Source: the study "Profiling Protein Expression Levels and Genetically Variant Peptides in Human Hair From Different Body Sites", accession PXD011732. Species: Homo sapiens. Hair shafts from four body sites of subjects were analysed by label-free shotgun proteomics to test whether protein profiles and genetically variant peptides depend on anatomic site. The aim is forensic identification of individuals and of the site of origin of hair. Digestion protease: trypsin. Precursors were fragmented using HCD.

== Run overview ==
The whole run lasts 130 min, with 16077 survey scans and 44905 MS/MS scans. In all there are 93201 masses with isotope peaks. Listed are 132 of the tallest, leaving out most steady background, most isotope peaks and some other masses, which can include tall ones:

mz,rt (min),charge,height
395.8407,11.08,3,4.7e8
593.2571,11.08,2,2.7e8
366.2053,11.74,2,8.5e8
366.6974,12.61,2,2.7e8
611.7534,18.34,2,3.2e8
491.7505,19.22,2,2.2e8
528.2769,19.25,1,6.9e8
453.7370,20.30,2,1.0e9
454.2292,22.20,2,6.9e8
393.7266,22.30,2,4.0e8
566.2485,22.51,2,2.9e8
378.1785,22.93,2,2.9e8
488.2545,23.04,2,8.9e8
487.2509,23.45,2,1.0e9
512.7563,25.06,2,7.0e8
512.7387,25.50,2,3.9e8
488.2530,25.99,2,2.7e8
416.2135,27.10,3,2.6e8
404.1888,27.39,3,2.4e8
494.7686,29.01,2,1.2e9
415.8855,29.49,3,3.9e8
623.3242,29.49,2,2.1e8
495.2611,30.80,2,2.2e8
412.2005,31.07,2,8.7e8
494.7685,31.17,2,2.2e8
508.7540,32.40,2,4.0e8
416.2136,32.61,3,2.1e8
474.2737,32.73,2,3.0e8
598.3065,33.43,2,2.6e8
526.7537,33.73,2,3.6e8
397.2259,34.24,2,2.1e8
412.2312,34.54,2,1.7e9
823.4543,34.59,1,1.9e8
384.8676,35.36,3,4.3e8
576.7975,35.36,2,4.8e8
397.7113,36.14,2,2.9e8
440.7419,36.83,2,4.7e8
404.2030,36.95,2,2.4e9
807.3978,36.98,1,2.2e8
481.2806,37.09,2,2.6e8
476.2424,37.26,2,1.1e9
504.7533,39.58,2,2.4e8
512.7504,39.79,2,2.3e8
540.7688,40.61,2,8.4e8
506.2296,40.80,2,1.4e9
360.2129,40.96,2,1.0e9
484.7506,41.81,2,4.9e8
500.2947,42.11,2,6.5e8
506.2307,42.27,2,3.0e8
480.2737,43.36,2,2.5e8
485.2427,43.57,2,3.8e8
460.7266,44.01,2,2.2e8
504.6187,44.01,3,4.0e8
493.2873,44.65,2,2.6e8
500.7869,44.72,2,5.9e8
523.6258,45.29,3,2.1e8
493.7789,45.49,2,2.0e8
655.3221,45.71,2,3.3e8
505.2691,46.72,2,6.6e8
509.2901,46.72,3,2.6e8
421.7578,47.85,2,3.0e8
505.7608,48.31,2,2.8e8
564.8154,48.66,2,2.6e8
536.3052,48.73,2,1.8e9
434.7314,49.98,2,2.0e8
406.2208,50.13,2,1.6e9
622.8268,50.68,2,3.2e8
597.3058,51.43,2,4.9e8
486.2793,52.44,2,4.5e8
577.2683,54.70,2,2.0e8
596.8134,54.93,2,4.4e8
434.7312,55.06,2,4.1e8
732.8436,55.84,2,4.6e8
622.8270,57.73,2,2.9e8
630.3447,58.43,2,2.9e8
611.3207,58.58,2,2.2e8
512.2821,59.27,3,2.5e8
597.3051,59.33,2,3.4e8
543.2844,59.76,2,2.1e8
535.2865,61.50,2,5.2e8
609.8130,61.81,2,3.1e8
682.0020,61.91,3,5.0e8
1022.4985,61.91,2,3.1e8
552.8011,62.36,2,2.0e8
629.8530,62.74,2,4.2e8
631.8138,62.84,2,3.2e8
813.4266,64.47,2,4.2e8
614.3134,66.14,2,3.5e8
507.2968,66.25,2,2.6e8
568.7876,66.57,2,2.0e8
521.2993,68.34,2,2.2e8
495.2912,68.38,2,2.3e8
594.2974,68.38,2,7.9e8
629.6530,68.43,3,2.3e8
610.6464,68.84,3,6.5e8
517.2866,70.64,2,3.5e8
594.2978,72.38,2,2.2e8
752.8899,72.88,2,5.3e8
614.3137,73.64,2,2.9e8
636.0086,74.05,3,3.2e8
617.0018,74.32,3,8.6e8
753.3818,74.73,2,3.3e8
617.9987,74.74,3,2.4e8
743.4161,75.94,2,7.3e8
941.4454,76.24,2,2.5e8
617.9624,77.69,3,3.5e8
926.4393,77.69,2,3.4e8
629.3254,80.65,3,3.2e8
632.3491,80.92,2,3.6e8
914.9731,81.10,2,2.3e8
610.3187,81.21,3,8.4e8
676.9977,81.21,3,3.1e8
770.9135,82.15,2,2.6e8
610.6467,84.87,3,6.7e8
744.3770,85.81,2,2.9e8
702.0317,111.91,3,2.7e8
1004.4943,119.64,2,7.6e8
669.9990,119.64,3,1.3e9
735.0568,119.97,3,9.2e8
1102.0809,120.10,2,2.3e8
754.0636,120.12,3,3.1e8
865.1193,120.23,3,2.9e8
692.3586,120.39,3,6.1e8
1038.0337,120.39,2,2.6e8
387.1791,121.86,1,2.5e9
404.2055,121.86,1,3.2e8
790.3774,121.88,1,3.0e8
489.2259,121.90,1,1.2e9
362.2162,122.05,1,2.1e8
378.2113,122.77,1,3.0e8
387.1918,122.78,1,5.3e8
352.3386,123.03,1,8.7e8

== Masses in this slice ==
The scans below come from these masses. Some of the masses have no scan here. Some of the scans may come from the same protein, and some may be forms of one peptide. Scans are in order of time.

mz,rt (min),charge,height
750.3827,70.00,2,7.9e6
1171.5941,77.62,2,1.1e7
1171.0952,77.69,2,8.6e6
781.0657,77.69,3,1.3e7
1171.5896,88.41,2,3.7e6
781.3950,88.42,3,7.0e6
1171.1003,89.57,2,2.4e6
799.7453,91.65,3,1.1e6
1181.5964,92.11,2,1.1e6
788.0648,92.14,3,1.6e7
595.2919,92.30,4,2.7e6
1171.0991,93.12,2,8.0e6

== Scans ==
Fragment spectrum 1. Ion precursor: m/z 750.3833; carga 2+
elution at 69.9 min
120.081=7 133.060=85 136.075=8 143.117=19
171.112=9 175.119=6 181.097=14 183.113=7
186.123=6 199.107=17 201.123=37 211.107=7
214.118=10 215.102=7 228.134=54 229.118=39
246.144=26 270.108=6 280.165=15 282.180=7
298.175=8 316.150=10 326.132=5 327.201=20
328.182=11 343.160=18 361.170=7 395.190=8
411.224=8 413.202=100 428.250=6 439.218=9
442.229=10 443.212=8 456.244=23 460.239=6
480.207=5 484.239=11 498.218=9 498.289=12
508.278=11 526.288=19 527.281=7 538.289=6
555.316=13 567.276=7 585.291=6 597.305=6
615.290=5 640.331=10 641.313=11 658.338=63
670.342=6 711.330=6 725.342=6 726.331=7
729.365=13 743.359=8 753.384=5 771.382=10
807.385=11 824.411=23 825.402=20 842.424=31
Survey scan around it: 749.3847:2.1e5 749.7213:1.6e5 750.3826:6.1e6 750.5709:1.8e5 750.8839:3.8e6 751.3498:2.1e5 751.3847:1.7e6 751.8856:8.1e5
Ion assignments:
133.06 → y1
246.14 → y2
361.17 → y3
460.24 → y4
658.34 → y6
228.13 → b2
327.20 → b3
456.24 → b4
555.32 → b5
670.34 → b6
771.38 → b7
842.42 → b8
229.12 → y2-NH3
343.16 → y3-H2O
442.23 → y4-H2O
443.21 → y4-NH3
640.33 → y6-H2O
641.31 → y6-NH3
211.11 → b2-NH3
439.22 → b4-NH3
538.29 → b5-NH3
753.38 → b7-H2O
824.41 → b8-H2O
825.40 → b8-NH3
428.25 → a4
171.11 → int(PT-CO)
181.10 → int(PT-H2O)
183.11 → int(TV-H2O)
186.12 → int(NV-CO)
199.11 → int(PT)
201.12 → int(TV)
214.12 → int(NV)
215.10 → int(VD)
280.17 → int(PTV-H2O)
298.18 → int(PTV)
316.15 → int(VDT)
413.20 → int(PTVD)
526.29 → int(PTVDL)
Ranking:
#1 LNVEVDTAPTVDLN 99%
Protein: Keratin, type I cuticular Ha4 (KRT34, O76011) (or a close relative)

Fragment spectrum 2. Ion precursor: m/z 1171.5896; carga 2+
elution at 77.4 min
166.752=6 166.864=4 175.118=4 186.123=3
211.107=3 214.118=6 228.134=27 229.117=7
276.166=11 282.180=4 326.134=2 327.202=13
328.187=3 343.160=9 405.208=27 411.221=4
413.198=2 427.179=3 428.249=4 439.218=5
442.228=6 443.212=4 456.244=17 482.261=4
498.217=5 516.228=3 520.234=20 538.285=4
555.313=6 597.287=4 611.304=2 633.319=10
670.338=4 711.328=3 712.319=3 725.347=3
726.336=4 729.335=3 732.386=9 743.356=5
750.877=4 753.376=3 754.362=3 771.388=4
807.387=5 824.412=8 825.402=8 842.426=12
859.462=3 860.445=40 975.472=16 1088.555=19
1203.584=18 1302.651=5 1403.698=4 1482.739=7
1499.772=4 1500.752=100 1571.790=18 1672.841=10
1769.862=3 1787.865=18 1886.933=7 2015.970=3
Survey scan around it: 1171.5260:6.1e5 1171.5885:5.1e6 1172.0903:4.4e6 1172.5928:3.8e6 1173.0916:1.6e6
Relative to scan 1, this peptide measures about 842.41 Da heavier. Recurring here: scan 1's b2, b3, b4, b5, b6, b7 and b8. Moved by the same mass: scan 1's y1 to 975.47 (y8 here), y2 to 1088.56 (y9 here), y3 to 1203.58 (y10 here), y4 to 1302.65 (y11 here), y6 to 1500.75 (y13 here).
Ion assignments:
175.12 → y1
276.17 → y2
405.21 → y3
520.23 → y4
633.32 → y5
732.39 → y6
860.45 → y7
975.47 → y8
1088.56 → y9
1203.58 → y10
1302.65 → y11
1403.70 → y12
1500.75 → y13
750.88 → y13++
1571.79 → y14
1672.84 → y15
1787.87 → y16
1886.93 → y17
2015.97 → y18
228.13 → b2
327.20 → b3
456.24 → b4
555.31 → b5
670.34 → b6
771.39 → b7
842.43 → b8
1482.74 → b14
1769.86 → y16-H2O
211.11 → b2-NH3
439.22 → b4-NH3
538.29 → b5-NH3
753.38 → b7-H2O
754.36 → b7-NH3
824.41 → b8-H2O
825.40 → b8-NH3
428.25 → a4
186.12 → int(NV-CO)
214.12 → int(NV)
229.12 → int(VE)
328.19 → int(VEV)
343.16 → int(NVE)
442.23 → int(NVEV)
443.21 → int(VEVD)
Ranking:
#1 LNVEVDTAPTVDLN(+0.98)QVLN(+0.98)ETR 90%
#2 LNVEVDTAPTVDLNQ(+0.98)VLN(+0.98)ETR 5%
Protein: Keratin, type I cuticular Ha4 (KRT34, O76011) (or a close relative)

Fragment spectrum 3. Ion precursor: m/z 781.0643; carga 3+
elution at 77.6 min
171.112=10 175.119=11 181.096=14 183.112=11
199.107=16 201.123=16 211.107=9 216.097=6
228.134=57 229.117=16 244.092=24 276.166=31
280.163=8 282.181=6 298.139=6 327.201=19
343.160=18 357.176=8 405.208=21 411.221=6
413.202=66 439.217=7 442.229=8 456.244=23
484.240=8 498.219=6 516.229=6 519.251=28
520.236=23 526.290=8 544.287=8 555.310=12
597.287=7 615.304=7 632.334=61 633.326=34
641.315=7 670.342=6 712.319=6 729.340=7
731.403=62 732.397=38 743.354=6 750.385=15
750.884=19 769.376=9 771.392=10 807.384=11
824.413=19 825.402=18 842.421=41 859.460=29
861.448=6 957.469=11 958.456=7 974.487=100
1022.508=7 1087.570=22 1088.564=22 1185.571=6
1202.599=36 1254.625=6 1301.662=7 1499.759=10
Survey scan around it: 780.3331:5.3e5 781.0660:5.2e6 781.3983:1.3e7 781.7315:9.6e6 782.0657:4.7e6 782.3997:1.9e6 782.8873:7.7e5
Relative to scan 2, the neutral mass is about 0.99 Da lighter. The peaks in common include scan 2's b4, b5, b6, b7, b8, y1, y2 and y3. Shifted by that mass: scan 2's y4 to 519.25, y5 to 632.33, y6 to 731.40, y7 to 859.46, y8 to 974.49.
Ion assignments:
175.12 → y1
276.17 → y2
405.21 → y3
519.25 → y4
632.33 → y5
731.40 → y6
859.46 → y7
974.49 → y8
1087.57 → y9
544.29 → y9++
1202.60 → y10
1301.66 → y11
1499.76 → y13
750.39 → y13++
228.13 → b2
327.20 → b3
456.24 → b4
555.31 → b5
670.34 → b6
771.39 → b7
842.42 → b8
1254.63 → b12
615.30 → y5-NH3
957.47 → y8-NH3
1185.57 → y10-NH3
211.11 → b2-NH3
439.22 → b4-NH3
824.41 → b8-H2O
825.40 → b8-NH3
1022.51 → b10-H2O
171.11 → int(PT-CO)
181.10 → int(PT-H2O)
183.11 → int(TV-H2O)
199.11 → int(PT)
201.12 → int(TV)
216.10 → int(N(+0.98)Q-CO)
229.12 → int(VE)
244.09 → int(N(+0.98)Q)
343.16 → int(NVE)
357.18 → int(LN(+0.98)Q)
413.20 → int(PTVD)
442.23 → int(NVEV)
641.32 → int(PTVDLN(+0.98))
750.88 → y13++ isotope
1088.56 → y9 isotope
Ranking:
#1 LNVEVDTAPTVDLN(+0.98)QVLNETR 98%
Protein: Keratin, type I cuticular Ha4 (KRT34, O76011) (or a close relative)

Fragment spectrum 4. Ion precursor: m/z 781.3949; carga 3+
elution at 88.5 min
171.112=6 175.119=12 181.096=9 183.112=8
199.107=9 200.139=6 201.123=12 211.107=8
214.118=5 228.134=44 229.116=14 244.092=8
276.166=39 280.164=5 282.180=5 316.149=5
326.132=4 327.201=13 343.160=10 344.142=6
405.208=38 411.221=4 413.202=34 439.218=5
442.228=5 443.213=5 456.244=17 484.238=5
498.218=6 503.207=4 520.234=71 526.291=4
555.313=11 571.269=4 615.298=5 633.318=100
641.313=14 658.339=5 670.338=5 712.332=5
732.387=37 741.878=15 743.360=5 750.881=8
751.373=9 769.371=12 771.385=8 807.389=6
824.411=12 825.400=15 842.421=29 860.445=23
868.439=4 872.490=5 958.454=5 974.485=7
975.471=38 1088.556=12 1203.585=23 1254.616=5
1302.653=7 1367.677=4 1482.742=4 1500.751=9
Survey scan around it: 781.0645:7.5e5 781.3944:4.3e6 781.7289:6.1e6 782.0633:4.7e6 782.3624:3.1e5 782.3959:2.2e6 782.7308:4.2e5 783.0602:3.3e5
The same neutral mass as scan 2, at another charge, but 11 min later. Shared peaks include scan 2's y6, y7, y8, y9, y10, y11, y13 and y13++.
Ion assignments:
175.12 → y1
276.17 → y2
405.21 → y3
520.23 → y4
633.32 → y5
732.39 → y6
860.45 → y7
975.47 → y8
1088.56 → y9
1203.59 → y10
1302.65 → y11
1500.75 → y13
750.88 → y13++
228.13 → b2
327.20 → b3
456.24 → b4
555.31 → b5
670.34 → b6
771.39 → b7
842.42 → b8
1254.62 → b12
503.21 → y4-NH3
741.88 → y13-H2O++
211.11 → b2-NH3
439.22 → b4-NH3
824.41 → b8-H2O
825.40 → b8-NH3
200.14 → a2
171.11 → int(PT-CO)
181.10 → int(PT-H2O)
183.11 → int(TV-H2O)
199.11 → int(PT)
201.12 → int(TV)
214.12 → int(NV)
229.12 → int(VE)
244.09 → int(N(+0.98)Q)
316.15 → int(VDT)
326.13 → int(EVD-H2O)
343.16 → int(NVE)
344.14 → int(EVD)
413.20 → int(PTVD)
442.23 → int(NVEV)
443.21 → int(VEVD)
641.31 → int(PTVDLN(+0.98))
Ranking:
#1 LNVEVDTAPTVDLN(+0.98)QVLN(+0.98)ETR 98%
Protein: Keratin, type I cuticular Ha4 (KRT34, O76011) (or a close relative)

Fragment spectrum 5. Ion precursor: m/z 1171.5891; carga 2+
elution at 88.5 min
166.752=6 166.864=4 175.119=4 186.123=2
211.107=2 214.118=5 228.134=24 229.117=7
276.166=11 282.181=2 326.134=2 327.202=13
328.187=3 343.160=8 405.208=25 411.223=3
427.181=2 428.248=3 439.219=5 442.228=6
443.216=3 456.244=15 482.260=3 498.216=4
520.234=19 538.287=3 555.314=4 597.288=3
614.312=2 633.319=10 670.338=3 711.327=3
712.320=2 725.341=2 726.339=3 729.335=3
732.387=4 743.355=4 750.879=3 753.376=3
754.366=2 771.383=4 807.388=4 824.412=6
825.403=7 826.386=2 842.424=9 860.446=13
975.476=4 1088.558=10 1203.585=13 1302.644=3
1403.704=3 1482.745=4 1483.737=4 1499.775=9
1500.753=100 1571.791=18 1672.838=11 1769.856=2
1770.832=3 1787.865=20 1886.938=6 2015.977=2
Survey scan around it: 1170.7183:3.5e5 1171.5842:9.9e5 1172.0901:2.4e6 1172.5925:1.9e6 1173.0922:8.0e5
Same neutral mass as scan 4, in a different charge state and at about the same time. The peaks in common include that scan's y6, y7, y8, y9, y10, y11, y13 and y13++.
Ion assignments:
175.12 → y1
276.17 → y2
405.21 → y3
520.23 → y4
633.32 → y5
732.39 → y6
860.45 → y7
975.48 → y8
1088.56 → y9
1203.59 → y10
1302.64 → y11
1403.70 → y12
1500.75 → y13
750.88 → y13++
1571.79 → y14
1672.84 → y15
1787.87 → y16
1886.94 → y17
2015.98 → y18
228.13 → b2
327.20 → b3
456.24 → b4
555.31 → b5
670.34 → b6
771.38 → b7
842.42 → b8
1483.74 → y13-NH3
1769.86 → y16-H2O
1770.83 → y16-NH3
211.11 → b2-NH3
439.22 → b4-NH3
538.29 → b5-NH3
753.38 → b7-H2O
754.37 → b7-NH3
824.41 → b8-H2O
825.40 → b8-NH3
428.25 → a4
186.12 → int(NV-CO)
214.12 → int(NV)
229.12 → int(VE)
328.19 → int(VEV)
343.16 → int(NVE)
442.23 → int(NVEV)
443.22 → int(VEVD)
Ranking:
#1 LNVEVDTAPTVDLN(+0.98)QVLN(+0.98)ETR 95%
Protein: Keratin, type I cuticular Ha4 (KRT34, O76011) (or a close relative)

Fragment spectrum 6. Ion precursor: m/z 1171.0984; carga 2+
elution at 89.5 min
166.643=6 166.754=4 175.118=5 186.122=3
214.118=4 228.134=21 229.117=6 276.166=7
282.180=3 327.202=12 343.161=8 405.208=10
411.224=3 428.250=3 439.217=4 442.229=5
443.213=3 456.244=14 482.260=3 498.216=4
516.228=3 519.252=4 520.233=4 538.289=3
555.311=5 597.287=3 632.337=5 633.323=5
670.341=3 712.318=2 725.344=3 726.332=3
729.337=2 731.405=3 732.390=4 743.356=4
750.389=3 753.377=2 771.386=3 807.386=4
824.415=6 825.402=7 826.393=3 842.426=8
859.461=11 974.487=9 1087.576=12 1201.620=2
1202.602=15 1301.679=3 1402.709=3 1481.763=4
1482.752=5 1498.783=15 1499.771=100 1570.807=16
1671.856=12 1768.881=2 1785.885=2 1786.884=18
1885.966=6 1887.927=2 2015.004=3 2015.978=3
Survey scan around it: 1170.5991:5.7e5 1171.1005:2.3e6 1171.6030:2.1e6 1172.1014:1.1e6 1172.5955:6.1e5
The same neutral mass as scan 3, in a different charge state, but 12 min later. The peaks in common include that scan's y6, y7, y8, y9, y10, y11, y13 and y13++.
Ion assignments:
175.12 → y1
276.17 → y2
405.21 → y3
519.25 → y4
632.34 → y5
731.41 → y6
859.46 → y7
974.49 → y8
1087.58 → y9
1202.60 → y10
1301.68 → y11
1402.71 → y12
1499.77 → y13
750.39 → y13++
1570.81 → y14
1671.86 → y15
1786.88 → y16
1885.97 → y17
2015.00 → y18
228.13 → b2
327.20 → b3
456.24 → b4
555.31 → b5
670.34 → b6
771.39 → b7
842.43 → b8
1482.75 → b14
1481.76 → y13-H2O
1768.88 → y16-H2O
439.22 → b4-NH3
538.29 → b5-NH3
753.38 → b7-H2O
824.42 → b8-H2O
825.40 → b8-NH3
428.25 → a4
186.12 → int(NV-CO)
214.12 → int(NV)
229.12 → int(VE)
343.16 → int(NVE)
442.23 → int(NVEV)
443.21 → int(VEVD)
Ranking:
#1 LNVEVDTAPTVDLN(+0.98)QVLNETR 98%
Protein: Keratin, type I cuticular Ha4 (KRT34, O76011) (or a close relative)

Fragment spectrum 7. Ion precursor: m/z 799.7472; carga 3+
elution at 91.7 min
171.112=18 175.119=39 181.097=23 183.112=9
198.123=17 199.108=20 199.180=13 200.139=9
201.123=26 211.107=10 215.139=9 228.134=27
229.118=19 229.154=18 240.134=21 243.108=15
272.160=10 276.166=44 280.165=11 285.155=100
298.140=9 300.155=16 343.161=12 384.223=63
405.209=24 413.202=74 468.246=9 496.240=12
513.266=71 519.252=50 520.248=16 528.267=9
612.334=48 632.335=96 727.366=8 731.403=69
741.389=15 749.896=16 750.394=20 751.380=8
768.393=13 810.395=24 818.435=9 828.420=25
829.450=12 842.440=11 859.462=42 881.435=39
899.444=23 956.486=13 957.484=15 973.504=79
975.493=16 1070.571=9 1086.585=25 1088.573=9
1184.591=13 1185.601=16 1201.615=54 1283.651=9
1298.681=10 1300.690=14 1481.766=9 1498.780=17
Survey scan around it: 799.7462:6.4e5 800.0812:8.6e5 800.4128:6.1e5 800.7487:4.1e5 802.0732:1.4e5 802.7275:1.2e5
Relative to scan 2, the neutral mass is about 55.06 Da heavier. The peaks in common include scan 2's y1, y2 and y3.
Ion assignments:
175.12 → y1
276.17 → y2
405.21 → y3
519.25 → y4
632.34 → y5
731.40 → y6
859.46 → y7
973.50 → y8
1086.59 → y9
1201.62 → y10
1300.69 → y11
1498.78 → y13
749.90 → y13++
171.11 → b1
285.16 → b2
384.22 → b3
513.27 → b4
612.33 → b5
727.37 → b6
899.44 → b8
842.44 → y7-NH3
956.49 → y8-NH3
1184.59 → y10-NH3
1283.65 → y11-NH3
1481.77 → y13-NH3
741.39 → y13-NH3++
496.24 → b4-NH3
810.40 → b7-H2O
881.44 → b8-H2O
181.10 → int(PT-H2O)
183.11 → int(TV-H2O)
199.11 → int(PT)
200.14 → int(LN-CO)
201.12 → int(TV)
211.11 → int(VE-H2O)
228.13 → int(LN)
229.12 → int(VE)
243.11 → int(NQ)
343.16 → int(NVE)
413.20 → int(PTVD)
750.39 → y13++ isotope
957.48 → y8-NH3 isotope
1185.60 → y10-NH3 isotope
Ranking:
#1 (+57.02)-LNVEVDTAPTVDLNQVLNETR 85%
Protein: Keratin, type I cuticular Ha4 (KRT34, O76011) (or a close relative)

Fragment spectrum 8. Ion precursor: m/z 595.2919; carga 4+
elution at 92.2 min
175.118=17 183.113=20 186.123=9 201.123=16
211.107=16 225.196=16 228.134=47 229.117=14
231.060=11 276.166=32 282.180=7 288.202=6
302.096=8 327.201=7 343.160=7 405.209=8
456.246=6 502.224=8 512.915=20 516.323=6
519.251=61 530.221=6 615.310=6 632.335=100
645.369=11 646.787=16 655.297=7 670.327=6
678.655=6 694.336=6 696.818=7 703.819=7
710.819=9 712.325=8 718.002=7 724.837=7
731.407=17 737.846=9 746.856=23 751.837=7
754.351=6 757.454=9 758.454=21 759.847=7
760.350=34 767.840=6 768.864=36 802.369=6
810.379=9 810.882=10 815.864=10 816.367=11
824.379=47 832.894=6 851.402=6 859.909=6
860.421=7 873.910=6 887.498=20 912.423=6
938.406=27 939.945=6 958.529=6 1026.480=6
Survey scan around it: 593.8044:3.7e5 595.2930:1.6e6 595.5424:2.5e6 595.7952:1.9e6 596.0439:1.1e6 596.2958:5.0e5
Against scan 7, the neutral mass is about 19.08 Da lighter. The peaks in common include that scan's y1, y2, y3, y4, y5 and y6.
Ion assignments:
175.12 → y1
276.17 → y2
405.21 → y3
519.25 → y4
632.34 → y5
731.41 → y6
768.86 → y13++
912.42 → y16++
1026.48 → y18++
228.13 → b2
327.20 → b3
456.25 → b4
502.22 → y4-NH3
615.31 → y5-NH3
760.35 → y13-NH3++
211.11 → b2-NH3
183.11 → int(TV-H2O)
201.12 → int(TV)
229.12 → int(VE)
343.16 → int(NVE)
Ranking:
#1 LNVEVDTAPTVDLNQVLNETR with a calcium ion in place of two protons (+37.947 Da) (unlocalised) 90%
Protein: Keratin, type I cuticular Ha4 (KRT34, O76011) (or a close relative)

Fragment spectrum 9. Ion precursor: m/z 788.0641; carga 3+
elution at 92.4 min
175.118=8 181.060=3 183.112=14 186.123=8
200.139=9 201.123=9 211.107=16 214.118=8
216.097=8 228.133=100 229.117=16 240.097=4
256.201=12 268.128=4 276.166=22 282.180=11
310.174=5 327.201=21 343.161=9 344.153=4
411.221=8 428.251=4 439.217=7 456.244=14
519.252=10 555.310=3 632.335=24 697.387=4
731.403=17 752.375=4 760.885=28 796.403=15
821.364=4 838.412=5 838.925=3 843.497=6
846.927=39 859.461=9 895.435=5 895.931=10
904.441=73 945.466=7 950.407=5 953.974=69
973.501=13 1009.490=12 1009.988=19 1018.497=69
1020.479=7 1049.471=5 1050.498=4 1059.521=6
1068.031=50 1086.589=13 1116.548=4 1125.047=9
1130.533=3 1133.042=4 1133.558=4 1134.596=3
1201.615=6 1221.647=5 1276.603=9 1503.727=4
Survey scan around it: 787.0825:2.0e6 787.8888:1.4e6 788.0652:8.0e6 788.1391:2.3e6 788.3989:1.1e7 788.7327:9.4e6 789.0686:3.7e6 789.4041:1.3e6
Against scan 7, the neutral mass is about 35.05 Da lighter. Recurring here: that scan's y1, y2, y4, y5, y6, y7, y8 and y9.
Ion assignments:
175.12 → y1
276.17 → y2
519.25 → y4
632.34 → y5
731.40 → y6
859.46 → y7
973.50 → y8
1086.59 → y9
760.89 → y13++
796.40 → y14++
846.93 → y15++
904.44 → y16++
953.97 → y17++
1018.50 → y18++
1068.03 → y19++
1125.05 → y20++
228.13 → b2
327.20 → b3
456.24 → b4
555.31 → b5
1276.60 → b12
1503.73 → b14
752.38 → y13-NH3++
838.41 → y15-NH3++
895.44 → y16-H2O++
895.93 → y16-NH3++
945.47 → y17-NH3++
1009.49 → y18-H2O++
1009.99 → y18-NH3++
1059.52 → y19-NH3++
1116.55 → y20-NH3++
211.11 → b2-NH3
310.17 → b3-NH3
439.22 → b4-NH3
200.14 → a2
428.25 → a4
183.11 → int(TV-H2O)
186.12 → int(NV-CO)
201.12 → int(TV)
214.12 → int(NV)
229.12 → int(VE)
343.16 → int(NVE)
Ranking:
#1 LNVEVDTAPTVDLNQVLNETR with a sodium ion in place of a proton (+21.982 Da) (unlocalised) 90%
Protein: Keratin, type I cuticular Ha4 (KRT34, O76011) (or a close relative)

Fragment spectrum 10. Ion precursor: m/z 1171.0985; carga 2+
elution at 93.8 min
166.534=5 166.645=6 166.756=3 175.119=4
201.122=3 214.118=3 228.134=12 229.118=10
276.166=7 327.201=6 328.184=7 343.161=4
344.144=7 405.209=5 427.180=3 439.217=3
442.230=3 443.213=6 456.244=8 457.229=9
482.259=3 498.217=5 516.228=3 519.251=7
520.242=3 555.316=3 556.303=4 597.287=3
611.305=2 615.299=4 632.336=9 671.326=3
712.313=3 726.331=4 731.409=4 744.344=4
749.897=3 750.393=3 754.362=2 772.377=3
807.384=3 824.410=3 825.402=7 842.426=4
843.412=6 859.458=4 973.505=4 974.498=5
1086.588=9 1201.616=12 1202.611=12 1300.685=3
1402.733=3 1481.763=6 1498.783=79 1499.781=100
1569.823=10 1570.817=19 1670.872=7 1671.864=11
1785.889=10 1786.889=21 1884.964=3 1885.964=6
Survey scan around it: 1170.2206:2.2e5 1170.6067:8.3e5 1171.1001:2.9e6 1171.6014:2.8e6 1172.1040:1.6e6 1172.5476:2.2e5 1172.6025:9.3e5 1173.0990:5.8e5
The same precursor as scan 6, but 4 min later. A modification may sit on another residue here, which would move the fragments between the two sites. Shared peaks include scan 6's y1, y2, y3, y4, y5, y6 and y7.
Ion assignments:
175.12 → y1
276.17 → y2
405.21 → y3
519.25 → y4
632.34 → y5
731.41 → y6
859.46 → y7
973.51 → y8
1086.59 → y9
1201.62 → y10
1300.69 → y11
1498.78 → y13
749.90 → y13++
1569.82 → y14
1670.87 → y15
1785.89 → y16
1884.96 → y17
229.12 → b2
328.18 → b3
457.23 → b4
556.30 → b5
671.33 → b6
772.38 → b7
843.41 → b8
1481.76 → y13-NH3
439.22 → b4-H2O
754.36 → b7-H2O
825.40 → b8-H2O
201.12 → a2
228.13 → int(LN)
327.20 → int(VLN)
343.16 → int(DLN)
344.14 → int(N(+0.98)VE)
442.23 → int(VDLN)
443.21 → int(N(+0.98)VEV)
456.24 → int(VLNE)
750.39 → y13++ isotope
1202.61 → y10 isotope
1499.78 → y13 isotope
1570.82 → y14 isotope
1671.86 → y15 isotope
Ranking:
#1 LN(+0.98)VEVDTAPTVDLNQVLNETR 75%
Protein: Keratin, type I cuticular Ha4 (KRT34, O76011) (or a close relative), if the peptide is right

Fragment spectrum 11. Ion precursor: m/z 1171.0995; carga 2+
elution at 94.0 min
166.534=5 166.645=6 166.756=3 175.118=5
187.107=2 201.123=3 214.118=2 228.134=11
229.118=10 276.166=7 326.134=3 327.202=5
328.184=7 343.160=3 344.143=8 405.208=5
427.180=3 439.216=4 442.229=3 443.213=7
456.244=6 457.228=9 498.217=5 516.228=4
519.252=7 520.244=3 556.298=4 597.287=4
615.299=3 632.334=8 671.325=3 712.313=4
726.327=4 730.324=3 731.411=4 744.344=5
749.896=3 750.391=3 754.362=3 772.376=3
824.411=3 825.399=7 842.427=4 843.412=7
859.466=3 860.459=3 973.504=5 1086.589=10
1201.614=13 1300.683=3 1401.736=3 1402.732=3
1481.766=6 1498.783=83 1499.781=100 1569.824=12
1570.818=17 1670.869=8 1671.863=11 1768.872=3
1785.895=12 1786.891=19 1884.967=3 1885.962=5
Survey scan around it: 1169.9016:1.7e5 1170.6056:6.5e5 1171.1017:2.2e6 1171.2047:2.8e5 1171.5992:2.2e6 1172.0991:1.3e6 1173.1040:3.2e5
The same precursor as scan 6, but 4 min later. A modification may sit on another residue here, which would move the fragments between the two sites. The peaks in common include that scan's y1, y2, y3, y4, y5, y6 and y7.
Ion assignments:
175.12 → y1
276.17 → y2
405.21 → y3
519.25 → y4
632.33 → y5
731.41 → y6
859.47 → y7
973.50 → y8
1086.59 → y9
1201.61 → y10
1300.68 → y11
1401.74 → y12
1498.78 → y13
749.90 → y13++
1569.82 → y14
1670.87 → y15
1785.90 → y16
1884.97 → y17
229.12 → b2
328.18 → b3
457.23 → b4
556.30 → b5
671.33 → b6
772.38 → b7
843.41 → b8
842.43 → y7-NH3
1481.77 → y13-NH3
1768.87 → y16-NH3
439.22 → b4-H2O
754.36 → b7-H2O
825.40 → b8-H2O
201.12 → a2
228.13 → int(LN)
326.13 → int(N(+0.98)VE-H2O)
327.20 → int(VLN)
343.16 → int(DLN)
344.14 → int(N(+0.98)VE)
442.23 → int(VDLN)
443.21 → int(N(+0.98)VEV)
456.24 → int(VLNE)
750.39 → y13++ isotope
1402.73 → y12 isotope
1499.78 → y13 isotope
1570.82 → y14 isotope
1671.86 → y15 isotope
1786.89 → y16 isotope
1885.96 → y17 isotope
Ranking:
#1 LN(+0.98)VEVDTAPTVDLNQVLNETR 90%
Protein: Keratin, type I cuticular Ha4 (KRT34, O76011) (or a close relative)

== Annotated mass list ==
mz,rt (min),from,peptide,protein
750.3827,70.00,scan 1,LNVEVDTAPTVDLN,KRT34 (or a close relative)
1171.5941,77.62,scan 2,LNVEVDTAPTVDLN(+0.98)QVLN(+0.98)ETR (site uncertain),KRT34 (or a close relative)
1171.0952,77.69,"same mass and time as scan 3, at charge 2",LNVEVDTAPTVDLN(+0.98)QVLNETR,KRT34 (or a close relative)
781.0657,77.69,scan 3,LNVEVDTAPTVDLN(+0.98)QVLNETR,KRT34 (or a close relative)
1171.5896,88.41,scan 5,LNVEVDTAPTVDLN(+0.98)QVLN(+0.98)ETR,KRT34 (or a close relative)
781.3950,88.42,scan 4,LNVEVDTAPTVDLN(+0.98)QVLN(+0.98)ETR,KRT34 (or a close relative)
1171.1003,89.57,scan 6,LNVEVDTAPTVDLN(+0.98)QVLNETR,KRT34 (or a close relative)
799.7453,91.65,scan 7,(+57.02)-LNVEVDTAPTVDLNQVLNETR,KRT34 (or a close relative)
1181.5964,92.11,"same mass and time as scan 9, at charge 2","LNVEVDTAPTVDLNQVLNETR and a sodium ion in place of a proton (+21.982 Da), position not fixed by the fragments",KRT34 (or a close relative)
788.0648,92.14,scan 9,"LNVEVDTAPTVDLNQVLNETR and a sodium ion in place of a proton (+21.982 Da), position not fixed by the fragments",KRT34 (or a close relative)
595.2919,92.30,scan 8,"LNVEVDTAPTVDLNQVLNETR and a calcium ion in place of two protons (+37.947 Da), position not fixed by the fragments",KRT34 (or a close relative)
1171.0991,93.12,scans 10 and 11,LN(+0.98)VEVDTAPTVDLNQVLNETR,KRT34 (or a close relative)

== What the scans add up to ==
- Scans 1, 2, 3, 4, 5, 6, 7, 8, 9 and 11: 2 peptides of Keratin, type I cuticular Ha4 (KRT34, O76011). These scans cover residues 209-229 of its 394 residues. Scan 10 may belong here too.